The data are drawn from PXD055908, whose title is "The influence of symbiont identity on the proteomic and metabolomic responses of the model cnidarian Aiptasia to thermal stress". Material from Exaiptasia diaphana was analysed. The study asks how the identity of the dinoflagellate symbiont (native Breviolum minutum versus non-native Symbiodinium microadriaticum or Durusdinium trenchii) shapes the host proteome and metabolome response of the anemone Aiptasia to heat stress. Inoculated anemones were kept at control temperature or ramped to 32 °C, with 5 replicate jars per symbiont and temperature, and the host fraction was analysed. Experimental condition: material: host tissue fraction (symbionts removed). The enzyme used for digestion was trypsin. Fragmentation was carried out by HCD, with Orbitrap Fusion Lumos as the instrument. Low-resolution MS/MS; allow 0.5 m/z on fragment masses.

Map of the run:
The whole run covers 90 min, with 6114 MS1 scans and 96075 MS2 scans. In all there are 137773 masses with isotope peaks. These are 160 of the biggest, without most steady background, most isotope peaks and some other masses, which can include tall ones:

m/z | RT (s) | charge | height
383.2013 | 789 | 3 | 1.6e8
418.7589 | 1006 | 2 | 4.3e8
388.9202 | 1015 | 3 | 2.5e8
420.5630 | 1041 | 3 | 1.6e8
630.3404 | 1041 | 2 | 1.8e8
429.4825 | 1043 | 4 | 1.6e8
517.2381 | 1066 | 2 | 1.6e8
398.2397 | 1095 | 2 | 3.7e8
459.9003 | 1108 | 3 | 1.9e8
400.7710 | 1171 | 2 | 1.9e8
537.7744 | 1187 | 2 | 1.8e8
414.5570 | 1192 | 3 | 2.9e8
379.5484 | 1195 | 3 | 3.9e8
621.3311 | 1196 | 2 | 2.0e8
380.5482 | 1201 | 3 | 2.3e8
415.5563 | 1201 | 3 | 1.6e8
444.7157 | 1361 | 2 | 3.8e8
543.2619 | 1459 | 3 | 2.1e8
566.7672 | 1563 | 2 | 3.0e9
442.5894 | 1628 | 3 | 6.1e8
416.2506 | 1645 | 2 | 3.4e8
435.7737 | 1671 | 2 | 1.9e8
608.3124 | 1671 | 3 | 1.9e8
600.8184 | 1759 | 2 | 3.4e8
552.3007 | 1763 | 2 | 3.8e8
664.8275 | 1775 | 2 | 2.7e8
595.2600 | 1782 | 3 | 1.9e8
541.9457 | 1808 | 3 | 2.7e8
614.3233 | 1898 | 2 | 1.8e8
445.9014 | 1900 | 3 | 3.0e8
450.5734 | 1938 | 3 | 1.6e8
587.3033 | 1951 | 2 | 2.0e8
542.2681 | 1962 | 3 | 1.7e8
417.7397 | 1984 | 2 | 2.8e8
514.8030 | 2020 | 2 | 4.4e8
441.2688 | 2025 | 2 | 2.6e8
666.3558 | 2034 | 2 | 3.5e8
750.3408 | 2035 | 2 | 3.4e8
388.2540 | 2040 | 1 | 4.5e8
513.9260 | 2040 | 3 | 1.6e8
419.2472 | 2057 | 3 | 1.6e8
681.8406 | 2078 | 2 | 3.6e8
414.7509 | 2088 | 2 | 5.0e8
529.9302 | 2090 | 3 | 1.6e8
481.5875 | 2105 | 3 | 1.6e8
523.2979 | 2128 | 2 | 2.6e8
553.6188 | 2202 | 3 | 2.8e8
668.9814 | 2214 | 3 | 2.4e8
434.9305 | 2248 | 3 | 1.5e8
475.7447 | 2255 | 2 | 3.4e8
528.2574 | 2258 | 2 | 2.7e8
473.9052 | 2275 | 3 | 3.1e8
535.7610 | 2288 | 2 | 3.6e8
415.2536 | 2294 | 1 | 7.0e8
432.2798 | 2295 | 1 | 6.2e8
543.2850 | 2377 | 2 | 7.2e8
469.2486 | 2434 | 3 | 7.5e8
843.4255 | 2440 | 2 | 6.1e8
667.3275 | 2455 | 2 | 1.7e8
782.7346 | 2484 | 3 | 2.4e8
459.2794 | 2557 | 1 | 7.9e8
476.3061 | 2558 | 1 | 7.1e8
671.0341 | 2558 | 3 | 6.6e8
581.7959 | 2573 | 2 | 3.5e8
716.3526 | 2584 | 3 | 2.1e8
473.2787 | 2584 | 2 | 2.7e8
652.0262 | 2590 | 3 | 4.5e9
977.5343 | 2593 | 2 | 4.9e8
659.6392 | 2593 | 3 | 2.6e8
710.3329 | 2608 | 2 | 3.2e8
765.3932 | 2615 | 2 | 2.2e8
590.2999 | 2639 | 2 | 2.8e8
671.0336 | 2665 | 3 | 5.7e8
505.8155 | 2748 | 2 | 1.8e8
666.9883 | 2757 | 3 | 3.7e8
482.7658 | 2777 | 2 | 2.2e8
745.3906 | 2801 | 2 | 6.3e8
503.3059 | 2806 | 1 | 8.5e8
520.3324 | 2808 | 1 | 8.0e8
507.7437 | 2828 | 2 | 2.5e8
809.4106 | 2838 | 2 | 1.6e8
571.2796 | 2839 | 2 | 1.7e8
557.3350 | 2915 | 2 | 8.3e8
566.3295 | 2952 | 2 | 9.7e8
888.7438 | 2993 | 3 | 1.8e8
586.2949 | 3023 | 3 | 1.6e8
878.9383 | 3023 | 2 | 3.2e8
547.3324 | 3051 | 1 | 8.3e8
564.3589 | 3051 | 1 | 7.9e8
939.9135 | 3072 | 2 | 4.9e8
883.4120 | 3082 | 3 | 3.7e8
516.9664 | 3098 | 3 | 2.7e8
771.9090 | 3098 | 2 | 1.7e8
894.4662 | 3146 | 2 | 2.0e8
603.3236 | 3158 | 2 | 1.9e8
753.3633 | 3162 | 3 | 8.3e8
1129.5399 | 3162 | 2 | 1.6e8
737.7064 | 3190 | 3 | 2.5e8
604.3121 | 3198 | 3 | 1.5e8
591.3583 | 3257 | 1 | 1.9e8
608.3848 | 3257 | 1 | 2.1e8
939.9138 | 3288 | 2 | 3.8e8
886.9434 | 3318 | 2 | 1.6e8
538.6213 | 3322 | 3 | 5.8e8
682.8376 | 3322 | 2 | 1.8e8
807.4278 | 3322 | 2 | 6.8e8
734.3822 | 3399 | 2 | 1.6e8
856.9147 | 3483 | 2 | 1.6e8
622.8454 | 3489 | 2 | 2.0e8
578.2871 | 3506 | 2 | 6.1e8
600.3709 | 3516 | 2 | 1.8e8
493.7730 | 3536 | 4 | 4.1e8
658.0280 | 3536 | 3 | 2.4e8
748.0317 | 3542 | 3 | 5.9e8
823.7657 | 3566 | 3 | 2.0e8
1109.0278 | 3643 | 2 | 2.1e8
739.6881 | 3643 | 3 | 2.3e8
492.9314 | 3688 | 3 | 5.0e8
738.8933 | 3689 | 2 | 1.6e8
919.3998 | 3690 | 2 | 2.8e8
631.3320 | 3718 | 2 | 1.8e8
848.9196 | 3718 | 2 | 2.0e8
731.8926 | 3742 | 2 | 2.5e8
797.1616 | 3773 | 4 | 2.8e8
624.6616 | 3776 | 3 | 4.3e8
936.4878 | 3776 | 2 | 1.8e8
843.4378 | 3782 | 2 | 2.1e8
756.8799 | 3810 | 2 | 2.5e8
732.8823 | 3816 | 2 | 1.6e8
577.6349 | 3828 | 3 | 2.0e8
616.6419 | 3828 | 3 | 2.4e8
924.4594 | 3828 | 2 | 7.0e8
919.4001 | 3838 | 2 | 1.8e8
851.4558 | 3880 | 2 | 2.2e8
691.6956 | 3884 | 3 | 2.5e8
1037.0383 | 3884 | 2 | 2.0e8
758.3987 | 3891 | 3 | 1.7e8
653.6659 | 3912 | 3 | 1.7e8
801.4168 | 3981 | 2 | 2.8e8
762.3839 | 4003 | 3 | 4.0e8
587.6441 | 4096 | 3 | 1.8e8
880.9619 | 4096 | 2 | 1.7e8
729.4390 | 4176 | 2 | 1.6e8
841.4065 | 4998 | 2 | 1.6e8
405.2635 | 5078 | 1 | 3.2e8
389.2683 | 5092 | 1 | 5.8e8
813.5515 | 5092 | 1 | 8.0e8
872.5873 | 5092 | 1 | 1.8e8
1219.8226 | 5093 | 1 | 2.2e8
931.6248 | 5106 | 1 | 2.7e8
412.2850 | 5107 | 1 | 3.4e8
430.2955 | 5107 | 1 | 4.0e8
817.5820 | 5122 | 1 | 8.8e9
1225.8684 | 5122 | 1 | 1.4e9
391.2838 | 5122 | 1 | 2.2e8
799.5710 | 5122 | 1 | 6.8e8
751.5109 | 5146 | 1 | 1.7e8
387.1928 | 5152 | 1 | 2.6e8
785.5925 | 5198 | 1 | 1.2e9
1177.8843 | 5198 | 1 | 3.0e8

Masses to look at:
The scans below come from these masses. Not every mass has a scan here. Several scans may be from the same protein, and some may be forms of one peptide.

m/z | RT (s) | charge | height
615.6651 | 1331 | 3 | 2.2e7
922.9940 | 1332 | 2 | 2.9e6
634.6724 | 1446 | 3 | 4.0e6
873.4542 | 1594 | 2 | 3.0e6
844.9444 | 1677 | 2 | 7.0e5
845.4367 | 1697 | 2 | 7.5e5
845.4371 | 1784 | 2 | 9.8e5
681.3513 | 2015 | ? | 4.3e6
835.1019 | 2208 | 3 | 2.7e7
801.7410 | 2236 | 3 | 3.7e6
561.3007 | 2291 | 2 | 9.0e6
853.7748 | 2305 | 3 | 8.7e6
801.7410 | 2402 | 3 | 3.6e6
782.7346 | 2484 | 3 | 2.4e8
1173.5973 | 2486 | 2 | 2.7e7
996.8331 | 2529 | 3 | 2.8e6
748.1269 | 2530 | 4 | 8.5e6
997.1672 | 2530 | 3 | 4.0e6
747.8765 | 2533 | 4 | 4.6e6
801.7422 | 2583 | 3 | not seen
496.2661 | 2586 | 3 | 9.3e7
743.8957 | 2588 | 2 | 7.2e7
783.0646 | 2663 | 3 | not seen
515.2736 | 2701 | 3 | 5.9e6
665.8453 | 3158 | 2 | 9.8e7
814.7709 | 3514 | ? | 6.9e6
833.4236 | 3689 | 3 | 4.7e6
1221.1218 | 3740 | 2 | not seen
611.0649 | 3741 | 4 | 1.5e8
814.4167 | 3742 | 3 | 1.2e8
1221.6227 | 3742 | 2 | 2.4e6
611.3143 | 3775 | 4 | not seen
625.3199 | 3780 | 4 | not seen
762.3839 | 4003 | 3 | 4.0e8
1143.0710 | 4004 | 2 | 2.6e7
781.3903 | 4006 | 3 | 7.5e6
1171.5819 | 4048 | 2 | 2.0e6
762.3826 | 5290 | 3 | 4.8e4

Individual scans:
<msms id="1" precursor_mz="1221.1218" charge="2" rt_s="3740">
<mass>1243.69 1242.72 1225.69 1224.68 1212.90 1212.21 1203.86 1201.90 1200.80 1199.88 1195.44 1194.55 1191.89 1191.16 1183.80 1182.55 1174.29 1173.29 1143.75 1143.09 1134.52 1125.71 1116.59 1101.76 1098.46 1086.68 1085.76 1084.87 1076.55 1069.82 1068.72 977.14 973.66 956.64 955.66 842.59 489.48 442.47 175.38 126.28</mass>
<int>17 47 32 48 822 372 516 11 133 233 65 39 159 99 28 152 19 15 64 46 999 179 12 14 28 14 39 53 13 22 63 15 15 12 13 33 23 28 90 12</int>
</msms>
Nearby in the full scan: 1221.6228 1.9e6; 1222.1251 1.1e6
Match: RVGELSAELEDLRNQLEQADR
ID confidence: 0.99
Other candidates: nothing close
Source protein: Myosin heavy chain (A0A913XA98)
Interpreted peaks:
y1	175.38
b4	442.47
y4	489.48
y8	973.66
b10	1084.87
b10 M+1	1085.76
b20²⁺ or y20-H2O²⁺	1134.52
b11-NH3	1182.55
b11	1199.88
b11 M+1	1200.80
precursor-H2O²⁺	1212.21
y10-H2O	1224.68
y10-H2O M+1	1225.69
y10	1242.72
y10 M+1	1243.69

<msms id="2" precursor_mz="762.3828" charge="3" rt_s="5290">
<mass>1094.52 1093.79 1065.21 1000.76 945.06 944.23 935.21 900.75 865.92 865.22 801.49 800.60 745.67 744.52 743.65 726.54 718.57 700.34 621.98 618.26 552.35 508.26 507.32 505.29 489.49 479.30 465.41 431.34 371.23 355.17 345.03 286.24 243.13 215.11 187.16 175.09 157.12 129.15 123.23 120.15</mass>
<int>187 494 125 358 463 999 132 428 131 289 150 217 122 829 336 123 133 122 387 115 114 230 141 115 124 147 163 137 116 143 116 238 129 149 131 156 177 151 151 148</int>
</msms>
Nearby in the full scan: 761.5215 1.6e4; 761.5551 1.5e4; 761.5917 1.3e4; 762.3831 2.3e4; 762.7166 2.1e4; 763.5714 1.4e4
Relative to scan 1, this peptide measures about 156.10 Da lighter. Recurring here: scan 1's y1 and y4. Shifted by that mass: that scan's b4 to 286.24 (b3 here).
Match: VGELSAELEDLRNQLEQADR
ID confidence: 0.99
Other candidates: nothing close
Source protein: Myosin heavy chain (A0A913XA98)
Interpreted peaks:
a2	129.15
b2	157.12
y1	175.09
b3	286.24
a4	371.23
y4	489.49
y5	618.26
y10²⁺	621.98
y12²⁺	743.65
y13²⁺	800.60
y14²⁺	865.22
y15²⁺	900.75
y16-H2O²⁺	935.21
y16²⁺	944.23
y17²⁺	1000.76
y18²⁺	1065.21
y19²⁺	1093.79

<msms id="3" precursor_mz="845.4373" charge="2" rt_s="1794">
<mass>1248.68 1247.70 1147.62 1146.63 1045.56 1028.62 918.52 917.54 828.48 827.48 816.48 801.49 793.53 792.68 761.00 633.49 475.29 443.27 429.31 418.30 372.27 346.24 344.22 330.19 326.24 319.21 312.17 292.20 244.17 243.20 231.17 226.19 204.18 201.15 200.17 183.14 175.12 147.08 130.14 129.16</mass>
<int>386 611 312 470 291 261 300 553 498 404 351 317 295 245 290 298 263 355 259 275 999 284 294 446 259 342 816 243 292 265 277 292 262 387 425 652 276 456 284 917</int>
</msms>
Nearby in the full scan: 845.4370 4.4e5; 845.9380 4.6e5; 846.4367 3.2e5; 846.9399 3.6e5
Match: VTELTTQTNNLQ[+0.9840]QAK
ID confidence: 0.80
Other candidates: VTELTTQTNNLQQ[+0.9840]AK - 0.10
The fragments leave the site open.
Source protein: Myosin heavy chain (A0A913XA98)
Interpreted peaks (best match):
y1-H2O	129.16
y1	147.08
b2-H2O	183.14
y2-H2O	200.17
b3-H2O	312.17
b3	330.19
y3	346.24
b4	443.27
y4	475.29
y7	816.48
y8	917.54
y8 M+1	918.52
y9-NH3	1028.62
y9	1045.56
y10	1146.63
y10 M+1	1147.62
y11	1247.70
y11 M+1	1248.68

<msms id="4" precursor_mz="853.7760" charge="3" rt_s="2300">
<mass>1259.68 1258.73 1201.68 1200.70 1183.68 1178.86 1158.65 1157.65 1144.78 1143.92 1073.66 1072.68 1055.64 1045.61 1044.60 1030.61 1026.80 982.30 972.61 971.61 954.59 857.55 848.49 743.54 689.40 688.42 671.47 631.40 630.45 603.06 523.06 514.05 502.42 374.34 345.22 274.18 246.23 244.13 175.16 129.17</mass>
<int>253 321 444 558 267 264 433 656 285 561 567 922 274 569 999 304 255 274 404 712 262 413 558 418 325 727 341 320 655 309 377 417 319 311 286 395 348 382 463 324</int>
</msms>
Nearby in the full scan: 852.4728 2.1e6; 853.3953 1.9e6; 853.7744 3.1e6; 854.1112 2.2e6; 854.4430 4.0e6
Match: SE[+57.0215]AVDRVTELTTQTNNLQQAKR
ID confidence: 0.45
Other candidates: [+57.0215]-SEAVDRVTELTTQTNNLQQAKR - 0.15
The fragments leave the site open.
Source protein: Myosin heavy chain (A0A913XA98), if the peptide is right
Interpreted peaks (best match):
y1	175.16
a2	246.23
b2	274.18
b3	345.22
y3	374.34
y4	502.42
b9²⁺	523.06
y5	630.45
y5 M+1	631.40
y6	743.54
y7	857.55
y8-NH3	954.59
y8	971.61
y8 M+1	972.61
b9	1044.60
b9 M+1	1045.61
y9-NH3	1055.64
y9	1072.68
y9 M+1	1073.66
y20²⁺	1143.92
b10	1157.65
b10 M+1	1158.65
y10-NH3	1183.68
y10	1200.70
y10 M+1	1201.68
b11	1258.73
b11 M+1	1259.68

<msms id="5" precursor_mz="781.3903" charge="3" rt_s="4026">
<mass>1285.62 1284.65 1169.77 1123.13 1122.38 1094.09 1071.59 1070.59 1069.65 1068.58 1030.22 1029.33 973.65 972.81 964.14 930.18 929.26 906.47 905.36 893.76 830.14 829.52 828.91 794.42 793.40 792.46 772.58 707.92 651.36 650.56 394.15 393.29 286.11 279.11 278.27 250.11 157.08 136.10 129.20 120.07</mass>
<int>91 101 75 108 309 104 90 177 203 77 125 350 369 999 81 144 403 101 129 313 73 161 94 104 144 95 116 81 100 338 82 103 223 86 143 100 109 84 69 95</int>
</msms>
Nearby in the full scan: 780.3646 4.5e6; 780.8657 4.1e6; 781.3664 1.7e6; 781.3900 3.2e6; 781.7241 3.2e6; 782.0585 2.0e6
Match: VGELSAELEDLRNQLE[+57.0215]QADR
ID confidence: 0.40
Other candidates: VGELSAELEDLRNQLEQAD[+57.0215]R - 0.30
The fragments leave the site open.
Source protein: Myosin heavy chain (A0A913XA98), if the peptide is right
Interpreted peaks (best match):
a2	129.20
b2	157.08
b3	286.11
y10²⁺	650.56
y11²⁺	707.92
y12²⁺	772.58
y13²⁺	828.91
y14²⁺	893.76
y15²⁺	929.26
y16²⁺	972.81
y17²⁺	1029.33
y19²⁺	1122.38
y9-NH3	1169.77

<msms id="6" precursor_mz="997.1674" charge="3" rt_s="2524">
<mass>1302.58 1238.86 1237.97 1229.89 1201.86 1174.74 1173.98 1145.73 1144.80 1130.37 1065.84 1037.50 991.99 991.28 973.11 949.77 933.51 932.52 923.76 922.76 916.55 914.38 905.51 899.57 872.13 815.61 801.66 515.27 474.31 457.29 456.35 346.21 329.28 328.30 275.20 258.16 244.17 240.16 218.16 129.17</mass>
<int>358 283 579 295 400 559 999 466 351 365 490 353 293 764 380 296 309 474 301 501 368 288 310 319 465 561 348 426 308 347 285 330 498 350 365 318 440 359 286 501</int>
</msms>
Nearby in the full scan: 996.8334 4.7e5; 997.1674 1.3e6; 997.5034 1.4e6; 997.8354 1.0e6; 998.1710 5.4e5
Match: AADQEKSEAVDRVTELTTQTNNLQQAK picked at isotope +1
ID confidence: 0.98
Other candidates: nothing close
Source protein: Myosin heavy chain (A0A913XA98)
Interpreted peaks:
y1-H2O	129.17
y2	218.16
b3-H2O	240.16
b3	258.16
y3-H2O	328.30
y3	346.21
y4-H2O	456.35
y4	474.31
b5	515.27
b22³⁺	801.66
y7 or b15²⁺	815.61
b16²⁺	872.13
y16-H2O²⁺ or b17-NH3²⁺	914.38
y8	916.55
b17²⁺	922.76
y25³⁺	949.77
b18²⁺	973.11
precursor-H2O³⁺	991.28
b19²⁺	1037.50
y19²⁺	1065.84
y20²⁺	1130.37
b21²⁺ or b11	1144.80
y10	1145.73
y21²⁺	1173.98
b22²⁺	1201.86
y22²⁺	1237.97
y23²⁺	1302.58

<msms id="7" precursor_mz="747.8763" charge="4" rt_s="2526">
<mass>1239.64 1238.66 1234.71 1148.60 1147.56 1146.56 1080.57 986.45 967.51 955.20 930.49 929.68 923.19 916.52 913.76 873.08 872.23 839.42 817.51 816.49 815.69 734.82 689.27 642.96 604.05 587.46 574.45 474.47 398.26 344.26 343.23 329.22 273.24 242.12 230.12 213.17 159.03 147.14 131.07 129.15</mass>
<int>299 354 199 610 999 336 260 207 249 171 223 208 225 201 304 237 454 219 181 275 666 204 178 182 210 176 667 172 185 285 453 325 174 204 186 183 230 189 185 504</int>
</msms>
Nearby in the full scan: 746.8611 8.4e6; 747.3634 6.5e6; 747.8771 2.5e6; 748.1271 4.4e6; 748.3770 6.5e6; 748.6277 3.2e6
Match: AADQEKSEAVDRVTELTTQTNNLQQAK
ID confidence: 0.90
Other candidates: nothing close
Source protein: Myosin heavy chain (A0A913XA98)
Interpreted peaks:
y1-H2O	129.15
y1	147.14
a3	230.12
y3-NH3	329.22
y4	474.47
y5	587.46
b15²⁺ or y7	815.69
b23³⁺	839.42
b16²⁺	872.23
y8	916.52
y16²⁺	923.19
b9	930.49

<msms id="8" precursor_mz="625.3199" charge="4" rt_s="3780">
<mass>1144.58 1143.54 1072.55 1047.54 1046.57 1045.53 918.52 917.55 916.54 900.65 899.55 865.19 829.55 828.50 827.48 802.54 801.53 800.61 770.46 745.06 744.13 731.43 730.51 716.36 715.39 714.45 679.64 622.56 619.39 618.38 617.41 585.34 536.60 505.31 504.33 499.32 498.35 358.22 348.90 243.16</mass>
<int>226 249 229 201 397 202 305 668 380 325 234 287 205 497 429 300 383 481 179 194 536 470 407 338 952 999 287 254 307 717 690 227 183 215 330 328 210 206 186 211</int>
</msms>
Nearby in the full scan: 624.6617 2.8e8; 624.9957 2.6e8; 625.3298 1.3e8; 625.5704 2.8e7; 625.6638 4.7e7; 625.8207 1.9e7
Match: [+57.0215]-RVGELSAELEDLRNQLEQADR
ID confidence: 0.35
Other candidates: nothing close
Source protein: Myosin heavy chain (A0A913XA98), if the peptide is right
Interpreted peaks:
b4	499.32
y5	618.38
y5 M+1	619.39
y11²⁺	679.64
y6	731.43
y12²⁺	744.13
b7	770.46
y13²⁺	800.61
y14²⁺	865.19
b8	899.55
y15²⁺	900.65
y20²⁺	1143.54

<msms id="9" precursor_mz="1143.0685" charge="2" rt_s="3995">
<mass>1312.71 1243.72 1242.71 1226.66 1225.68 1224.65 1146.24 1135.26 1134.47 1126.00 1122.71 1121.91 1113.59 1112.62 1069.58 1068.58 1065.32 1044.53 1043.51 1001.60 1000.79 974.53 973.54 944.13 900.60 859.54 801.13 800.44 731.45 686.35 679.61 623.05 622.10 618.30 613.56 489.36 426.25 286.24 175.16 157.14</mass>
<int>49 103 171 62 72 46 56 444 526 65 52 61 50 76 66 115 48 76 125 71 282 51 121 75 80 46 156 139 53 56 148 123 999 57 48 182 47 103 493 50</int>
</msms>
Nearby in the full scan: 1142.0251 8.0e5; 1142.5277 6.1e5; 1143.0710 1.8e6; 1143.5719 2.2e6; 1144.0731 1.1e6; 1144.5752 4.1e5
The same neutral mass as scan 2, at another charge, but 22 min earlier. The peaks in common include scan 2's y1, y4, y5, y10²⁺, y13²⁺, y16²⁺, y17²⁺ and y18²⁺.
Match: VGELSAELEDLRNQLEQADR
ID confidence: 0.99
Other candidates: nothing close
Source protein: Myosin heavy chain (A0A913XA98)
Interpreted peaks:
y1	175.16
b3	286.24
y4	489.36
y5	618.30
y10²⁺	622.10
y11²⁺	679.61
b7	686.35
y6	731.45
y13²⁺	800.44
y7	859.54
y15²⁺ or a9	900.60
y16²⁺	944.13
y8	973.54
y8 M+1	974.53
y17²⁺	1000.79
b10	1043.51
b10 M+1	1044.53
y18²⁺	1065.32
y9-NH3	1112.62
y9-NH3 M+1	1113.59
precursor-H2O²⁺	1134.47
y10-H2O	1224.65
y10-NH3	1225.68
y10-NH3 M+1	1226.66
y10	1242.71
y10 M+1	1243.72
b12	1312.71

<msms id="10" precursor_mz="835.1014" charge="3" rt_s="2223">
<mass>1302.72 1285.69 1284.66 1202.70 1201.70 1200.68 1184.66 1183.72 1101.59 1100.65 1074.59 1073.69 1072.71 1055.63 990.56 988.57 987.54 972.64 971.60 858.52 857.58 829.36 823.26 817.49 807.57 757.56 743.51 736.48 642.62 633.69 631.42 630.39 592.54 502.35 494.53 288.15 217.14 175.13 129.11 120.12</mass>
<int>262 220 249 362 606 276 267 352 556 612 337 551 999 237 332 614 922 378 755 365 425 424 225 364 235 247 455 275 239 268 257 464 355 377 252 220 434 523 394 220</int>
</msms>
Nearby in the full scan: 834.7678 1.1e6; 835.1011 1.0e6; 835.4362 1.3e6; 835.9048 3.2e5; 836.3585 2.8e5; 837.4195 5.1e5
Match: SEAVDRVTELTTQTNNLQQAKR picked at isotope +1
ID confidence: 0.99
Other candidates: nothing close
Source protein: Myosin heavy chain (A0A913XA98)
Interpreted peaks:
y1	175.13
b2	217.14
b3	288.15
b9²⁺	494.53
y4	502.35
b11-H2O²⁺	592.54
y5	630.39
y6	743.51
b14-H2O²⁺ or b7	757.56
y14²⁺	823.26
y7	857.58
y8	971.60
y8 M+1	972.64
b9	987.54
b9 M+1	988.57
y9-NH3	1055.63
y9	1072.71
y9 M+1	1073.69
b10 or b20²⁺	1100.65
y10-NH3 or b11-H2O	1183.72
y10	1200.68
b11	1201.70
b11 M+1	1202.70
b12-H2O	1284.66
b12-H2O M+1	1285.69
b12	1302.72

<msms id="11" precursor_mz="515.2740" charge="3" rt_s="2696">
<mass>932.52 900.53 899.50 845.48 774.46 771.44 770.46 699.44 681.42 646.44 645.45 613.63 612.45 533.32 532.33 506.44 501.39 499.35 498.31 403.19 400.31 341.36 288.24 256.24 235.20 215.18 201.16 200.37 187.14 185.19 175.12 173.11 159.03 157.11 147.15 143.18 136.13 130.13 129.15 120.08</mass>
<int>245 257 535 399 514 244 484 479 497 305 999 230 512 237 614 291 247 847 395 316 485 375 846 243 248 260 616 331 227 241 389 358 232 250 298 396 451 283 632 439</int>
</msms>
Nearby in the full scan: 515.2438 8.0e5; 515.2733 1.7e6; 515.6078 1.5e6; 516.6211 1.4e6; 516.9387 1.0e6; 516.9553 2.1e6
Match: [+57.0215]-RVGELSAELEDLR
ID confidence: 0.60
Other candidates: RVGE[+57.0215]LSAELEDLR - 0.15
The fragments leave the site open.
Source protein: Myosin heavy chain (A0A913XA98), if the peptide is right
Interpreted peaks (best match):
y1-H2O or b2²⁺	157.11
y1	175.12
y2	288.24
b6-H2O²⁺	341.36
y3	403.19
b4	499.35
y4	532.33
y4 M+1	533.32
b5	612.45
b5 M+1	613.63
y5	645.45
y5 M+1	646.44
b6	699.44
b7	770.46
b7 M+1	771.44
y6	774.46
y7	845.48
b8	899.50
b8 M+1	900.53
y8	932.52

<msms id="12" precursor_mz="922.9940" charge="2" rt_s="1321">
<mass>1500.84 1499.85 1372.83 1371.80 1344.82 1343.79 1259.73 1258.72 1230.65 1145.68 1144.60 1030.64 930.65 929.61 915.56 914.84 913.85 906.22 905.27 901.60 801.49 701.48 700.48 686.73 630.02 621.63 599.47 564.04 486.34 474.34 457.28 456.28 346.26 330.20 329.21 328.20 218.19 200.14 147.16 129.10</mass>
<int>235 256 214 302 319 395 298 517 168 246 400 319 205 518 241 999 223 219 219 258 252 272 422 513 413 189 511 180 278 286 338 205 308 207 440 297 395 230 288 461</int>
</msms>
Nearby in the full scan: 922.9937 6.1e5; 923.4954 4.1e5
Match: RVTELTTQTNNLQQAK
ID confidence: 0.99
Other candidates: nothing close
Source protein: Myosin heavy chain (A0A913XA98)
Interpreted peaks:
a1	129.10
y1	147.16
y2-H2O	200.14
y2	218.19
y3-H2O	328.20
a3	329.21
y3	346.26
y4-H2O or b8-H2O²⁺	456.28
y4-NH3	457.28
y4	474.34
b4	486.34
b5	599.47
b11²⁺	630.02
b12²⁺	686.73
b6	700.48
y6	701.48
b7	801.49
a8	901.60
precursor-H2O²⁺	913.85
b8	929.61
b8 M+1	930.65
b9	1030.64
b10	1144.60
y10	1145.68
a11	1230.65
b11	1258.72
b11 M+1	1259.73
b12	1371.80
b12 M+1	1372.83
b13	1499.85
b13 M+1	1500.84

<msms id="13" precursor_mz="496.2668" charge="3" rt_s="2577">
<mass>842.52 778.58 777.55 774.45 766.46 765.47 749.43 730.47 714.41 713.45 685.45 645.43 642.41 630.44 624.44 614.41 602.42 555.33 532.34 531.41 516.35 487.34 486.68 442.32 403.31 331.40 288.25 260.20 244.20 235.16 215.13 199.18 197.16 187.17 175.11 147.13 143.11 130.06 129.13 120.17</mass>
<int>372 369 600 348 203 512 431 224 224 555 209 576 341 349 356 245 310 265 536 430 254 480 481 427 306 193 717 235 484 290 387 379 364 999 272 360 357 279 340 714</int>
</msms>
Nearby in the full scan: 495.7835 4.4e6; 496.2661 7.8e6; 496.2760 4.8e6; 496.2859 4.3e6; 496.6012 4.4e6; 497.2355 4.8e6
Relative to scan 1, the neutral mass is about 954.45 Da lighter. Recurring here: scan 1's b4 and y1. Moved by the same mass: scan 1's y10 to 288.25 (y2 here).
Match: RVGELSAELEDLR
ID confidence: 0.99
Other candidates: nothing close
Source protein: Myosin heavy chain (A0A913XA98)
Interpreted peaks:
a1	129.13
y1	175.11
y2	288.25
y3	403.31
b4	442.32
y4	532.34
b5	555.33
a6	614.41
b6	642.41
y5	645.43
a7	685.45
b7	713.45
b7 M+1	714.41
y6	774.45
b8	842.52

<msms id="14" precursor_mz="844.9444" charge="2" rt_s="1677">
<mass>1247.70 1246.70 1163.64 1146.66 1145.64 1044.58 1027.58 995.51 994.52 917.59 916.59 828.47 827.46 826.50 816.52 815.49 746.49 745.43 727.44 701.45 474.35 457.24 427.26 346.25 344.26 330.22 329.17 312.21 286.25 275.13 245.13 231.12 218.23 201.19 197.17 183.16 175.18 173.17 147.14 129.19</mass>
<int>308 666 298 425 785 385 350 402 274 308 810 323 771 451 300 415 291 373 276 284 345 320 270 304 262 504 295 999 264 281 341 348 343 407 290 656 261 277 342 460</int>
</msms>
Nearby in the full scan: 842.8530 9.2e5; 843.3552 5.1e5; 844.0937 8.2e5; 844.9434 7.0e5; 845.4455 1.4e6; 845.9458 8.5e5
Against scan 12, the neutral mass is about 156.10 Da lighter. Recurring here: scan 12's y1, y2, y3, y4, y6 and y10. Moved by the same mass: scan 12's b4 to 330.22 (b3 here).
Match: VTELTTQTNNLQQAK
ID confidence: 0.99
Other candidates: nothing close
Source protein: Myosin heavy chain (A0A913XA98)
Interpreted peaks:
y1-H2O	129.19
y1	147.14
a2	173.17
b2-H2O	183.16
b2	201.19
y2	218.23
b3-H2O	312.21
y3-NH3	329.17
b3	330.22
y3	346.25
y4	474.35
y6	701.45
y7	815.49
y8	916.59
y8 M+1	917.59
y9	1044.58
y10	1145.64
y10 M+1	1146.66
y11	1246.70
y11 M+1	1247.70

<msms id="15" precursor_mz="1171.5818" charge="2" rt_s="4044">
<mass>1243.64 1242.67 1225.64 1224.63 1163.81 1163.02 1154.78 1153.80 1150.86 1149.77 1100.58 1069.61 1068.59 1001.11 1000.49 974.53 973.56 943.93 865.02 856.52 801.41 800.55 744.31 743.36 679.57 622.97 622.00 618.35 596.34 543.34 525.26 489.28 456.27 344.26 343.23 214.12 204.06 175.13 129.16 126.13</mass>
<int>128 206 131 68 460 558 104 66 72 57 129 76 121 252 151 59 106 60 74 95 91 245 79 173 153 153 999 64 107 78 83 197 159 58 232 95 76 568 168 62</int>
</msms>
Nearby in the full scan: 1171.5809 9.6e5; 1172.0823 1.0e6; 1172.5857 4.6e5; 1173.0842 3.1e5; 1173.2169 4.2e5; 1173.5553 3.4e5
Relative to scan 2, the neutral mass is about 57.02 Da heavier. Recurring here: that scan's y1, y4, y5, y10²⁺, y13²⁺, y14²⁺, y16²⁺ and y17²⁺. Shifted by that mass: scan 2's b2 to 214.12, b3 to 343.23.
Match: [+57.0215]-VGELSAELEDLRNQLEQADR
ID confidence: 0.75
Other candidates: nothing close
Source protein: Myosin heavy chain (A0A913XA98), if the peptide is right
Interpreted peaks:
a1	129.16
y1	175.13
b2	214.12
b3	343.23
b4	456.27
y4	489.28
b5-H2O	525.26
b5	543.34
b6-H2O	596.34
y5	618.35
y10²⁺	622.00
y11²⁺	679.57
b7	743.36
b7 M+1	744.31
y13²⁺	800.55
b8	856.52
y14²⁺	865.02
y16²⁺	943.93
y8	973.56
y8 M+1	974.53
y17²⁺	1000.49
b10	1100.58
precursor-H2O²⁺	1163.02
y10-H2O	1224.63
y10-NH3	1225.64
y10	1242.67
y10 M+1	1243.64

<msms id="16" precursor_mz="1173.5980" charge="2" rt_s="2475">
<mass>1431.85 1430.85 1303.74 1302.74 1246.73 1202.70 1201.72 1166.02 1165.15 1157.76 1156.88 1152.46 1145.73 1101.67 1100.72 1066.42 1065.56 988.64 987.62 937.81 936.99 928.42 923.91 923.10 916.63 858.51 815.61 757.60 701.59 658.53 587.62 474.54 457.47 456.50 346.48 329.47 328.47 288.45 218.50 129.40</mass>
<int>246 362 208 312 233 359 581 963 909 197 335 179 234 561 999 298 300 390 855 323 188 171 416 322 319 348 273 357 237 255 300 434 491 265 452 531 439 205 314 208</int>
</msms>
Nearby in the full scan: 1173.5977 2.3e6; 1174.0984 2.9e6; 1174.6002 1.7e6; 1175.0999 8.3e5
Compared with scan 12, this peptide measures about 501.21 Da heavier. The peaks in common include that scan's y2, y3, y4, y6 and y10. Shifted by that mass: scan 12's b4 to 987.62 (b9 here), b5 to 1100.72 (b10 here), b6 to 1201.72 (b11 here), b7 to 1302.74 (b12 here), b8 to 1430.85 (b13 here).
Match: SEAVDRVTELTTQTNNLQQAK
ID confidence: 0.99
Other candidates: nothing close
Source protein: Myosin heavy chain (A0A913XA98)
Interpreted peaks:
y1-H2O	129.40
y2	218.50
b3	288.45
y3-H2O	328.47
y3	346.48
y4-H2O	456.50
y4	474.54
y5	587.62
b6	658.53
y6	701.59
b7	757.60
y7	815.61
b8	858.51
y8	916.63
y16²⁺	923.10
b17²⁺	936.99
b9	987.62
b9 M+1	988.64
b10	1100.72
b10 M+1	1101.67
y10	1145.73
b11	1201.72
b11 M+1	1202.70
y11	1246.73
b12	1302.74
b12 M+1	1303.74
b13	1430.85
b13 M+1	1431.85

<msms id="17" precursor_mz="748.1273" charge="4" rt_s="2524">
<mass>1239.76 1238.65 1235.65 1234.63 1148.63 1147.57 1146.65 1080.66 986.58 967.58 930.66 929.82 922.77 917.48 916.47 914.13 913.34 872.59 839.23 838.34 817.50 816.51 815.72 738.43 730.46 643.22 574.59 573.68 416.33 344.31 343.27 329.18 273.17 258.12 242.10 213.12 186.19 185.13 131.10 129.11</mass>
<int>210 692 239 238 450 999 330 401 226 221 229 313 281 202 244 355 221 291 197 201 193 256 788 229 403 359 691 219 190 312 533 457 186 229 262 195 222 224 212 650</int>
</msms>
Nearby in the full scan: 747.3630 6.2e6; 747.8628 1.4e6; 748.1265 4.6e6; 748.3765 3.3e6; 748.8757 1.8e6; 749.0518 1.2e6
Match: AADQEKSEAVDRVTELTTQTNNLQQAK picked at isotope +1
ID confidence: 0.60
Other candidates: AADQEKSEAVDRVTELTTQTN[+0.9840]NLQQAK - 0.10; AADQEKSEAVDRVTELTTQTNN[+0.9840]LQQAK - 0.10
The extra dalton could be deamidation or an isotope peak.
Source protein: Myosin heavy chain (A0A913XA98), if the peptide is right
Interpreted peaks (best match):
y1-H2O	129.11
b3	258.12
y10²⁺	573.68
b6	643.22
b7	730.46
b15²⁺ or y7	815.72
b9-NH3 or b17-H2O²⁺	913.34
y8	916.47
b17²⁺	922.77

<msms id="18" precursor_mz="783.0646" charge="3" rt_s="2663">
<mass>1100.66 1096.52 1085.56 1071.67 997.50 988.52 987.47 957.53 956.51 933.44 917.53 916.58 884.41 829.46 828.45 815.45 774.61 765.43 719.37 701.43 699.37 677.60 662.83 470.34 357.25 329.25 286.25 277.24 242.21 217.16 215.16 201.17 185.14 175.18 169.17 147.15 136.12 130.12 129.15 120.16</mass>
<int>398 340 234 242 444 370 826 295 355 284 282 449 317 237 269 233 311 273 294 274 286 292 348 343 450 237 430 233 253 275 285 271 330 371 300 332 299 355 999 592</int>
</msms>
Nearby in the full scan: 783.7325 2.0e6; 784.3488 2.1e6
Match: SEAVDRVTELTTQTNNLQQAK picked at isotope +1
ID confidence: 0.55
Other candidates: SEAVDRVTELTTQ[+0.9840]TNNLQQAK - 0.25
The extra dalton could be deamidation or an isotope peak.
Source protein: Myosin heavy chain (A0A913XA98), if the peptide is right
Interpreted peaks (best match):
y1-H2O	129.15
y1	147.15
y2-NH3	201.17
b2	217.16
y3-NH3	329.25
y6	701.43
y7	815.45
y8	916.58
y8 M+1	917.53
b9	987.47
b9 M+1	988.52
b10 or b20²⁺	1100.66

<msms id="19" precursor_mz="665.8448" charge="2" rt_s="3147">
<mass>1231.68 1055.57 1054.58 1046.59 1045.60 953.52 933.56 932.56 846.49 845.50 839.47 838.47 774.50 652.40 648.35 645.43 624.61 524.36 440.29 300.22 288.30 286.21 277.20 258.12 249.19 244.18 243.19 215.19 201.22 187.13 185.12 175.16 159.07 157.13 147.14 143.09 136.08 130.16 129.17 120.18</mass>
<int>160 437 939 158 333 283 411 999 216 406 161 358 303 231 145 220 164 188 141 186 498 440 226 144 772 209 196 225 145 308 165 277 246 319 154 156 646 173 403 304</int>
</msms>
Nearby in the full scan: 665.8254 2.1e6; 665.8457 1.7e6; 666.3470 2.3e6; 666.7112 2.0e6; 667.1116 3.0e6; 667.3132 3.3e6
Compared with scan 13, the neutral mass is about 156.10 Da lighter. Shared peaks include that scan's y1, y2, y5 and y6. Shifted by that mass: that scan's b4 to 286.21 (b3 here).
Match: VGELSAELEDLR
ID confidence: 0.99
Other candidates: nothing close
Source protein: Myosin heavy chain (A0A913XA98)
Interpreted peaks:
a2	129.17
b2	157.13
y1	175.16
a3	258.12
b3	286.21
y2	288.30
y5	645.43
y6	774.50
y7	845.50
y7 M+1	846.49
y8	932.56
y8 M+1	933.56
y9	1045.60
y9 M+1	1046.59
y11	1231.68

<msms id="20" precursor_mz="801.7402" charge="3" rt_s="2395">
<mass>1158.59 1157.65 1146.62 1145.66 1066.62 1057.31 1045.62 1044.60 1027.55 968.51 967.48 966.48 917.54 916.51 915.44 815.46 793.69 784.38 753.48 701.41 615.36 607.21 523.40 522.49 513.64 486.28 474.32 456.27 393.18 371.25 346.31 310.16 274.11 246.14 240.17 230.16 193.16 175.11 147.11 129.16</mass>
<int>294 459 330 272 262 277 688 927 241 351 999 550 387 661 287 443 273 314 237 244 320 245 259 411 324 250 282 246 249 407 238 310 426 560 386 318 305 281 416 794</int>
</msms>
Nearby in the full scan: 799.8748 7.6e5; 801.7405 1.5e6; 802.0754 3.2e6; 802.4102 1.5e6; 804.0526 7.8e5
Match: SE[+57.0215]AVDRVTELTTQTNNLQQAK
ID confidence: 0.35
Other candidates: [+57.0215]-SEAVDRVTELTTQTNNLQQAK - 0.35
The fragments leave the site open.
Source protein: Myosin heavy chain (A0A913XA98), if the peptide is right
Interpreted peaks (best match):
y1-H2O	129.16
y1	147.11
a2	246.14
b2	274.11
y3	346.31
y4-H2O	456.27
y4	474.32
y6	701.41
y7	815.46
b8	915.44
y8	916.51
y8 M+1	917.54
y9-NH3 or b9-NH3	1027.55
y9	1044.60
y9 M+1	1045.62
y10	1145.66
b10	1157.65

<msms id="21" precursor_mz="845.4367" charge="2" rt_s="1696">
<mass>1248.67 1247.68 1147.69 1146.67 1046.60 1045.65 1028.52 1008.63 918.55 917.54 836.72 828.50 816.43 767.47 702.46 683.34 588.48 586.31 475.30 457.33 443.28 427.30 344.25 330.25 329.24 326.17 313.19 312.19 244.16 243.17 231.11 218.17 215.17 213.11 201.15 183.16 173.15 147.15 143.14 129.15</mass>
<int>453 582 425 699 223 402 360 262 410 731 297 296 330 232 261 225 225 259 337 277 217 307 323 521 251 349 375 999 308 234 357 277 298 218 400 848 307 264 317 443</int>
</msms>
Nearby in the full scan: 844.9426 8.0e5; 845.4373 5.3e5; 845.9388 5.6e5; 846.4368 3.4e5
Relative to scan 14, the neutral mass is about 0.98 Da heavier. Shared peaks include scan 14's b2, b3, y1 and y2.
Match: VTELTTQTNNLQQ[+0.9840]AK
ID confidence: 0.65
Other candidates: VTELTTQTNNLQ[+0.9840]QAK - 0.35
The fragments leave the site open.
Source protein: Myosin heavy chain (A0A913XA98)
Interpreted peaks (best match):
y1-H2O	129.15
y1	147.15
a2	173.15
b2-H2O	183.16
b2	201.15
y2	218.17
b3-H2O	312.19
y3-H2O	329.24
b3	330.25
b4	443.28
y4-H2O	457.33
y4	475.30
y5	588.48
y6	702.46
y7	816.43
precursor-H2O²⁺	836.72
y8	917.54
y8 M+1	918.55
y9	1045.65
y9 M+1	1046.60
y10	1146.67
y10 M+1	1147.69
y11	1247.68
y11 M+1	1248.67

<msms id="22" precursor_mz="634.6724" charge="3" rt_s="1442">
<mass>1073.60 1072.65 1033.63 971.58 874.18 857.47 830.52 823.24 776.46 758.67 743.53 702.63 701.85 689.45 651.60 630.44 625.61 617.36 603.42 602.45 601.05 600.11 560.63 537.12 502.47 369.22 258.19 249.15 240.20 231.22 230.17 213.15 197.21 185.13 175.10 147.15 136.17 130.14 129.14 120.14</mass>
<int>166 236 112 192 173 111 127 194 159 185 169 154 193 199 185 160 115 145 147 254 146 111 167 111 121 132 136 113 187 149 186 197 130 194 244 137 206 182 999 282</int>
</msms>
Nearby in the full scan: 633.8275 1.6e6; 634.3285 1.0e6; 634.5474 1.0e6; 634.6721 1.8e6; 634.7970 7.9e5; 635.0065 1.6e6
Match: [+57.0215]-VTELTTQTNNLQQAKR
ID confidence: 0.70
Other candidates: nothing close
Source protein: Myosin heavy chain (A0A913XA98), if the peptide is right
Interpreted peaks:
a1	129.14
y1	175.10
a2	230.17
b2-H2O	240.20
b2	258.19
b3-H2O	369.22
y4	502.47
y9²⁺	537.12
y10²⁺	601.05
y5	630.44
y11²⁺	651.60
y12²⁺	701.85
y6	743.53
y13²⁺	758.67
y14²⁺	823.24
b7	830.52
y7	857.47
y8	971.58
y9	1072.65
y9 M+1	1073.60

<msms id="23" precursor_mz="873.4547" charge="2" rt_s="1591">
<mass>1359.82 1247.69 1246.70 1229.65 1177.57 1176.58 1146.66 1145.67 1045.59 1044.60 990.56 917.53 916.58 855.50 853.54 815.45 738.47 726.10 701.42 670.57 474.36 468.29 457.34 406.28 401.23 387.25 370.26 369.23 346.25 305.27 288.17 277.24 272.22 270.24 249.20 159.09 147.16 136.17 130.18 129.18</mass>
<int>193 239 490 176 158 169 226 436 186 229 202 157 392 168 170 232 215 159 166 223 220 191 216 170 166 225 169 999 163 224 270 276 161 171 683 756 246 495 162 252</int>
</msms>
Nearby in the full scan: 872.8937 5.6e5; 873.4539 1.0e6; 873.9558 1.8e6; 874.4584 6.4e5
Against scan 14, this peptide measures about 57.02 Da heavier. The peaks in common include that scan's y3, y4, y6, y7, y8, y9, y10 and y11. Shifted by that mass: that scan's b3 to 387.25.
Match: VTE[+57.0215]LTTQTNNLQQAK
ID confidence: 0.65
Other candidates: [+57.0215]-VTELTTQTNNLQQAK - 0.10
The fragments leave the site open.
Source protein: Myosin heavy chain (A0A913XA98), if the peptide is right
Interpreted peaks (best match):
y1-H2O	129.18
y1	147.16
y3	346.25
b3-H2O	369.23
b3-H2O M+1	370.26
b3	387.25
y4-NH3	457.34
y4	474.36
y6	701.42
y7	815.45
y8	916.58
y8 M+1	917.53
y9	1044.60
b9	1045.59
y10	1145.67
y10 M+1	1146.66
y11-NH3	1229.65
y11	1246.70
y11 M+1	1247.69
y12	1359.82

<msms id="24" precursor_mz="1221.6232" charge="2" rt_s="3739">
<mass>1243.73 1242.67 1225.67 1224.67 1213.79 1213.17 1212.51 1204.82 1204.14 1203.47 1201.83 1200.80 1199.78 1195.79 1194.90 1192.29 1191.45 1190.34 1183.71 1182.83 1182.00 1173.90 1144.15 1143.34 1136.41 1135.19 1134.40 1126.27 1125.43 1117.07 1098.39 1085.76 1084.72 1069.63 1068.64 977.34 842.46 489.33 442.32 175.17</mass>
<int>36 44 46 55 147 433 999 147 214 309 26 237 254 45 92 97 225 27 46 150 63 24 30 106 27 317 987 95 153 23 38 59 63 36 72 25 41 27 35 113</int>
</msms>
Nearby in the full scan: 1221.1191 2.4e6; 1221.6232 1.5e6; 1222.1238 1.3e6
Match: RVGELSAELEDLRNQLEQADR picked at isotope +1
ID confidence: 0.90
Other candidates: nothing close
Source protein: Myosin heavy chain (A0A913XA98)
Interpreted peaks:
y1	175.17
b4	442.32
y4	489.33
b17²⁺	977.34
b10	1084.72
b20²⁺ or y20-H2O²⁺	1134.40
y20²⁺	1143.34
b11-NH3	1182.83
b11-NH3 M+1	1183.71
b11	1199.78
b11 M+1	1200.80
precursor-H2O²⁺	1212.51
y10-H2O	1224.67
y10	1242.67
y10 M+1	1243.73

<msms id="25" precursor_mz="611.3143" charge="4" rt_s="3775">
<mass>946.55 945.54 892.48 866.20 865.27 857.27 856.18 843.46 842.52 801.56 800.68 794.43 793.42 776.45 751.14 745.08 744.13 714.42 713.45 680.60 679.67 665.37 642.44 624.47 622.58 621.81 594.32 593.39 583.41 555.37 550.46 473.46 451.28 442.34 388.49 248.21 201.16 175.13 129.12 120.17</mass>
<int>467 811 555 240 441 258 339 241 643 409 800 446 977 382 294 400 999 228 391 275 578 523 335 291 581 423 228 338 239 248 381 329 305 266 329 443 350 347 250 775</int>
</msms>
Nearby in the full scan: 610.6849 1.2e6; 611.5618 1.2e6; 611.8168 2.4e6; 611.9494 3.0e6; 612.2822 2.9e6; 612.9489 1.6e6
Match: RVGELSAELEDLRNQLEQADR picked at isotope +1
ID confidence: 0.98
Other candidates: nothing close
Source protein: Myosin heavy chain (A0A913XA98)
Interpreted peaks:
y1	175.13
b4	442.34
b5	555.37
y10²⁺	621.81
b6-H2O	624.47
b6	642.44
y11²⁺	679.67
b7	713.45
b7 M+1	714.42
y12²⁺	744.13
y13²⁺	800.68
b8	842.52
b8 M+1	843.46
b15²⁺	856.18
y14²⁺	865.27

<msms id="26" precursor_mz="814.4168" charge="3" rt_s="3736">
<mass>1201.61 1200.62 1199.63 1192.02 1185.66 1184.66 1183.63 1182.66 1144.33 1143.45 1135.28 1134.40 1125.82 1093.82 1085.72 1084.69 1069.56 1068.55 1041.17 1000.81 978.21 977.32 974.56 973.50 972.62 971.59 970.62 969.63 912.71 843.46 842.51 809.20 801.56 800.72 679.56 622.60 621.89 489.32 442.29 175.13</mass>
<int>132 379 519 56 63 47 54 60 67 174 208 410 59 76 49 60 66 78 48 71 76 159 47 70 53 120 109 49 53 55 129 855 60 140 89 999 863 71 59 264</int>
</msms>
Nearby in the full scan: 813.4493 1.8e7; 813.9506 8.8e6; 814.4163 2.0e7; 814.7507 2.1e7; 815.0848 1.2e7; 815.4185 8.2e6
Same neutral mass as scan 1, in a different charge state and at about the same time. Shared peaks include that scan's b4, b10, b11, y1, y4 and y8.
Match: RVGELSAELEDLRNQLEQADR
ID confidence: 0.99
Other candidates: nothing close
Source protein: Myosin heavy chain (A0A913XA98)
Interpreted peaks:
y1	175.13
b4	442.29
y4	489.32
y10²⁺	621.89
y11²⁺	679.56
y13²⁺	800.72
b8	842.51
b8 M+1	843.46
b16²⁺	912.71
y8	973.50
y8 M+1	974.56
b17²⁺	977.32
y17²⁺	1000.81
b18²⁺	1041.17
b10	1084.69
b10 M+1	1085.72
y19²⁺	1093.82
b20²⁺	1134.40
y20²⁺	1143.45
b11-NH3	1182.66
b11-NH3 M+1	1183.63
b11	1199.63
b11 M+1	1200.62

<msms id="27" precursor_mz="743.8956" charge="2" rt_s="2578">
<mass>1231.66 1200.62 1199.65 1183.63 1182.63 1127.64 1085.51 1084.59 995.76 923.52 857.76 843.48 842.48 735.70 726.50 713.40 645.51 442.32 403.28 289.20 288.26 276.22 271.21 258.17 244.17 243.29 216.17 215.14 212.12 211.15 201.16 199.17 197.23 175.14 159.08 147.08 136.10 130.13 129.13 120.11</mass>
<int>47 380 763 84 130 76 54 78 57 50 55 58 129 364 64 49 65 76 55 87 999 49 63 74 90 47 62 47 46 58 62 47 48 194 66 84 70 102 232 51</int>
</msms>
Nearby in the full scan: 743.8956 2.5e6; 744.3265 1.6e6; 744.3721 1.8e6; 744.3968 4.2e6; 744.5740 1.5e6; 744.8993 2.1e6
Same neutral mass as scan 13, in a different charge state and at about the same time. Recurring here: that scan's b4, b7, b8, y1, y2, y3 and y5.
Match: RVGELSAELEDLR
ID confidence: 0.99
Other candidates: nothing close
Source protein: Myosin heavy chain (A0A913XA98)
Interpreted peaks:
a1	129.13
y1	175.14
y2-NH3	271.21
y2	288.26
y3	403.28
b4	442.32
y5	645.51
b7	713.40
b8	842.48
b8 M+1	843.48
b10	1084.59
b10 M+1	1085.51
b11-NH3	1182.63
b11-NH3 M+1	1183.63
b11	1199.65
b11 M+1	1200.62
y11	1231.66

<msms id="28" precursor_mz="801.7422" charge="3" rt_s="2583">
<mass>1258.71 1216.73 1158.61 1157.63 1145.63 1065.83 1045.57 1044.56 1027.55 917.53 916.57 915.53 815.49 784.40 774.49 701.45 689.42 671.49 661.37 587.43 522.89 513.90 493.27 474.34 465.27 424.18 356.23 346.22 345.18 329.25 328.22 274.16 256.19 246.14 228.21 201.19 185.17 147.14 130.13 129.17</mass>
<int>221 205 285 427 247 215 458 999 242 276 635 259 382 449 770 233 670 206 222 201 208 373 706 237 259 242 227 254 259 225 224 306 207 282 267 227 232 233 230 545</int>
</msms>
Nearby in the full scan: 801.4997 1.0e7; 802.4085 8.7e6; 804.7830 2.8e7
Match: SE[+57.0215]AVDRVTELTTQTNNLQQAK
ID confidence: 0.35
Other candidates: [+57.0215]-SEAVDRVTELTTQTNNLQQAK - 0.35
The fragments leave the site open.
Source protein: Myosin heavy chain (A0A913XA98), if the peptide is right
Interpreted peaks (best match):
y1-H2O	129.17
y1	147.14
y2-NH3	201.19
a2	246.14
b2-H2O	256.19
b2	274.16
y3-H2O	328.22
y3-NH3	329.25
b3	345.18
y3	346.22
y4	474.34
b9²⁺ or y9²⁺	522.89
y5	587.43
b12-H2O²⁺ or y12-H2O²⁺	671.49
y6	701.45
y7	815.49
b8	915.53
y8	916.57
y8 M+1	917.53
b9-NH3 or y9-NH3	1027.55
y9 or b9	1044.56
y19²⁺	1065.83
y10	1145.63
b10	1157.63
b11	1258.71

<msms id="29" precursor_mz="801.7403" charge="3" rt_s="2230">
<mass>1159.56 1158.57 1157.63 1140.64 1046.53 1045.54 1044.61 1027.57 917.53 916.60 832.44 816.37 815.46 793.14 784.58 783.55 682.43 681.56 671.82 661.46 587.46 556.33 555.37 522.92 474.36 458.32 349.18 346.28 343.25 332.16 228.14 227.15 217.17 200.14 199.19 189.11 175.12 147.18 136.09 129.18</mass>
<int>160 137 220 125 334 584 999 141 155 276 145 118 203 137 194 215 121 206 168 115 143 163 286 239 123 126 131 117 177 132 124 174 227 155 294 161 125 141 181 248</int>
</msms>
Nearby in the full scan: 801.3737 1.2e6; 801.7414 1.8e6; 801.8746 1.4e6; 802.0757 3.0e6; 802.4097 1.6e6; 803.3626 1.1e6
Match: SEAVDRVTE[+57.0215]LTTQTNNLQQAK
ID confidence: 0.40
Other candidates: SEAVD[+57.0215]RVTELTTQTNNLQQAK - 0.30
The fragments leave the site open.
Source protein: Myosin heavy chain (A0A913XA98), if the peptide is right
Interpreted peaks (best match):
y1-H2O	129.18
y1	147.18
a2	189.11
b2-H2O	199.19
b2	217.17
y3	346.28
y4	474.36
b9²⁺ or y9²⁺	522.92
y5	587.46
y7	815.46
y7 M+1	816.37
y8	916.60
y8 M+1	917.53
b9-NH3 or y9-NH3	1027.57
y9 or b9	1044.61
b10-NH3	1140.64
b10	1157.63

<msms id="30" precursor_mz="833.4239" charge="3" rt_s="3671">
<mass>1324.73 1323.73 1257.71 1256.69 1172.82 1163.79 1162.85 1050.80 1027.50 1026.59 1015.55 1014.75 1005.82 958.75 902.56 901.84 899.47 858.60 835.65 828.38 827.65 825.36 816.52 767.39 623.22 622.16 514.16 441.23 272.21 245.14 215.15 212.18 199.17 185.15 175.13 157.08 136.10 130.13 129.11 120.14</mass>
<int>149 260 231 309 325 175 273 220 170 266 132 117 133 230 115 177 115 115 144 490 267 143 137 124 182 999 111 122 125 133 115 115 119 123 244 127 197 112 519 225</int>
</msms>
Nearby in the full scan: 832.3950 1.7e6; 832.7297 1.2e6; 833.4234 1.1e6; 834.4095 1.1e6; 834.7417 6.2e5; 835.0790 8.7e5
Match: [+57.0215]-RVGELSAELEDLRNQLEQADR
ID confidence: 0.10
Other candidates: RVGE[+57.0215]LSAELEDLRNQLEQADR - 0.05; RVGELSAE[+57.0215]LEDLRNQLEQADR - 0.05
The fragments leave the site open.
Source protein: Myosin heavy chain (A0A913XA98), if the peptide is right
Interpreted peaks (best match):
y1-H2O or b2²⁺	157.08
y1	175.13
y4²⁺	245.14
y2-H2O	272.21
y10²⁺	622.16
precursor-H2O³⁺	827.65
b8	899.47
b17²⁺	1005.82
b20²⁺	1162.85
b11	1256.69
b11 M+1	1257.71

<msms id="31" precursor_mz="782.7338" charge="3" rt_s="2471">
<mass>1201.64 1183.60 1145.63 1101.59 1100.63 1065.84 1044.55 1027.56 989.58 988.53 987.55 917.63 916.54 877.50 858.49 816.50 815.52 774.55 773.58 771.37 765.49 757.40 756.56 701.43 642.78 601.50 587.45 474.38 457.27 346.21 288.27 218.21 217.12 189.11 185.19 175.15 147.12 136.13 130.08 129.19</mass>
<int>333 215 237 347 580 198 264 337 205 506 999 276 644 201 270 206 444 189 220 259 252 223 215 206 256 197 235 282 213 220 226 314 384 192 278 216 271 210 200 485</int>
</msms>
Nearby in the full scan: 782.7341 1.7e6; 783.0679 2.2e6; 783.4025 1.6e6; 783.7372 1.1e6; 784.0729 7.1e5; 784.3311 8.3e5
The same neutral mass as scan 16, in a different charge state and at about the same time. Shared peaks include scan 16's y2, y3, y4, y5, y6, y7, y8 and y10.
Match: SEAVDRVTELTTQTNNLQQAK
ID confidence: 0.99
Other candidates: nothing close
Source protein: Myosin heavy chain (A0A913XA98)
Interpreted peaks:
y1-H2O	129.19
y1	147.12
a2	189.11
b2	217.12
y2	218.21
b3	288.27
y3	346.21
y4-NH3	457.27
y4	474.38
y5	587.45
b11²⁺	601.50
b12-H2O²⁺	642.78
y6	701.43
b7	757.40
y7	815.52
y7 M+1	816.50
b8	858.49
y8	916.54
y8 M+1	917.63
b9	987.55
b9 M+1	988.53
y9-NH3	1027.56
y9	1044.55
y19²⁺	1065.84
b10 or b20²⁺	1100.63
y10	1145.63
b11-H2O	1183.60
b11	1201.64

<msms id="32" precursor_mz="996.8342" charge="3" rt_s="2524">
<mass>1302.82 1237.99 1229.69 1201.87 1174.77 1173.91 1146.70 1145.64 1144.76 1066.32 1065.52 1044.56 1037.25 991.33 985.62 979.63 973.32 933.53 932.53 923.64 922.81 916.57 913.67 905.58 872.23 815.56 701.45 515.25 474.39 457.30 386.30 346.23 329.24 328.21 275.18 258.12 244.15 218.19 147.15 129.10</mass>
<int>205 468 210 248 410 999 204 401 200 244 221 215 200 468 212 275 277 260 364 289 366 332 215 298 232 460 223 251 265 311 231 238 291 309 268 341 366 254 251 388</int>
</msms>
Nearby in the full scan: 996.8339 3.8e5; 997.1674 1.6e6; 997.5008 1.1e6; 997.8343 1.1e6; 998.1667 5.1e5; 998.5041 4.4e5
Same neutral mass as scan 7, at another charge and at about the same time. Recurring here: scan 7's b16²⁺, y1, y4 and y8.
Match: AADQEKSEAVDRVTELTTQTNNLQQAK
ID confidence: 0.99
Other candidates: nothing close
Source protein: Myosin heavy chain (A0A913XA98)
Interpreted peaks:
y1-H2O	129.10
y1	147.15
y2	218.19
b3	258.12
y3-H2O	328.21
y3	346.23
b4	386.30
y4-NH3	457.30
y4	474.39
b5	515.25
y6	701.45
y7 or b15²⁺	815.56
b16²⁺	872.23
b17-H2O²⁺	913.67
y8	916.57
b17²⁺ or y16²⁺	922.81
b18²⁺ or y26³⁺	973.32
b19²⁺	1037.25
y9	1044.56
y19²⁺	1065.52
b21²⁺	1144.76
y10	1145.64
y10 M+1	1146.70
y21²⁺	1173.91
b22²⁺	1201.87
y11-NH3	1229.69
y22²⁺	1237.99

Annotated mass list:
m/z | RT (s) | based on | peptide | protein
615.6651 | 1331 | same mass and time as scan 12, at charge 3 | RVTELTTQTNNLQQAK | Myosin heavy chain (A0A913XA98)
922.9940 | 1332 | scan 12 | RVTELTTQTNNLQQAK | Myosin heavy chain (A0A913XA98)
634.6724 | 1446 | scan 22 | [+57.0215]-VTELTTQTNNLQQAKR (uncertain) | Myosin heavy chain (A0A913XA98), if the peptide is right
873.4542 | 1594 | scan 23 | VTE[+57.0215]LTTQTNNLQQAK (uncertain) | Myosin heavy chain (A0A913XA98), if the peptide is right
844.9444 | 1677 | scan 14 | VTELTTQTNNLQQAK | Myosin heavy chain (A0A913XA98)
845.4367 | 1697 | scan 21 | VTELTTQTNNLQQ[+0.9840]AK (site uncertain) | Myosin heavy chain (A0A913XA98)
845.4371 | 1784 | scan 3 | VTELTTQTNNLQ[+0.9840]QAK (site uncertain) | Myosin heavy chain (A0A913XA98)
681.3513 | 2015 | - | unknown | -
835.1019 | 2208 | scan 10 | SEAVDRVTELTTQTNNLQQAKR picked at isotope +1 | Myosin heavy chain (A0A913XA98)
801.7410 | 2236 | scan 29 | SEAVDRVTE[+57.0215]LTTQTNNLQQAK (only a guess) | Myosin heavy chain (A0A913XA98), if the peptide is right
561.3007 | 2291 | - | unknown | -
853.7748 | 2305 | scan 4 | SE[+57.0215]AVDRVTELTTQTNNLQQAKR (only a guess) | Myosin heavy chain (A0A913XA98), if the peptide is right
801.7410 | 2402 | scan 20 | SE[+57.0215]AVDRVTELTTQTNNLQQAK (only a guess) | Myosin heavy chain (A0A913XA98), if the peptide is right
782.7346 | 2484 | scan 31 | SEAVDRVTELTTQTNNLQQAK | Myosin heavy chain (A0A913XA98)
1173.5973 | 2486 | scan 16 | SEAVDRVTELTTQTNNLQQAK | Myosin heavy chain (A0A913XA98)
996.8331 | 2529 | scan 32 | AADQEKSEAVDRVTELTTQTNNLQQAK | Myosin heavy chain (A0A913XA98)
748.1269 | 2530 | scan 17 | AADQEKSEAVDRVTELTTQTNNLQQAK picked at isotope +1 (uncertain) | Myosin heavy chain (A0A913XA98), if the peptide is right
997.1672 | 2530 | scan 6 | AADQEKSEAVDRVTELTTQTNNLQQAK picked at isotope +1 | Myosin heavy chain (A0A913XA98)
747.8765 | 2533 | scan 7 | AADQEKSEAVDRVTELTTQTNNLQQAK | Myosin heavy chain (A0A913XA98)
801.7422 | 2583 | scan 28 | SE[+57.0215]AVDRVTELTTQTNNLQQAK (only a guess) | Myosin heavy chain (A0A913XA98), if the peptide is right
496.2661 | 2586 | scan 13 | RVGELSAELEDLR | Myosin heavy chain (A0A913XA98)
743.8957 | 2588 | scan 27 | RVGELSAELEDLR | Myosin heavy chain (A0A913XA98)
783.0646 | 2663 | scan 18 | SEAVDRVTELTTQTNNLQQAK picked at isotope +1 (uncertain) | Myosin heavy chain (A0A913XA98), if the peptide is right
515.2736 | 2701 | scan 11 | [+57.0215]-RVGELSAELEDLR (uncertain) | Myosin heavy chain (A0A913XA98), if the peptide is right
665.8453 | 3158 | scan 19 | VGELSAELEDLR | Myosin heavy chain (A0A913XA98)
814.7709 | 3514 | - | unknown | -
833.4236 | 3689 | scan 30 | [+57.0215]-RVGELSAELEDLRNQLEQADR (only a guess) | Myosin heavy chain (A0A913XA98), if the peptide is right
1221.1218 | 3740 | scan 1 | RVGELSAELEDLRNQLEQADR | Myosin heavy chain (A0A913XA98)
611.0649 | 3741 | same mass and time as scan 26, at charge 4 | RVGELSAELEDLRNQLEQADR | Myosin heavy chain (A0A913XA98)
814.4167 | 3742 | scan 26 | RVGELSAELEDLRNQLEQADR | Myosin heavy chain (A0A913XA98)
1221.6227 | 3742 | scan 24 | RVGELSAELEDLRNQLEQADR picked at isotope +1 | Myosin heavy chain (A0A913XA98)
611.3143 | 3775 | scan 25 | RVGELSAELEDLRNQLEQADR picked at isotope +1 | Myosin heavy chain (A0A913XA98)
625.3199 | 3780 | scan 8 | [+57.0215]-RVGELSAELEDLRNQLEQADR (only a guess) | Myosin heavy chain (A0A913XA98), if the peptide is right
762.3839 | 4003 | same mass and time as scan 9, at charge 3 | VGELSAELEDLRNQLEQADR | Myosin heavy chain (A0A913XA98)
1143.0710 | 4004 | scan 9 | VGELSAELEDLRNQLEQADR | Myosin heavy chain (A0A913XA98)
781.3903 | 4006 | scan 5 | VGELSAELEDLRNQLE[+57.0215]QADR (only a guess) | Myosin heavy chain (A0A913XA98), if the peptide is right
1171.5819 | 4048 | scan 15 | [+57.0215]-VGELSAELEDLRNQLEQADR (uncertain) | Myosin heavy chain (A0A913XA98), if the peptide is right
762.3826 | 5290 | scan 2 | VGELSAELEDLRNQLEQADR | Myosin heavy chain (A0A913XA98)

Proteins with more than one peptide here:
- Scans 1, 2, 3, 6, 7, 9, 10, 12, 13, 14, 16, 19, 21, 24, 25, 26, 27, 31 and 32: 9 peptides of Myosin heavy chain (A0A913XA98). These scans cover residues 1663-1683 and 1687-1714 of its 1944 residues. Scans 4, 5, 8, 11, 15, 17, 18, 20, 22, 23, 28, 29 and 30 may belong here too.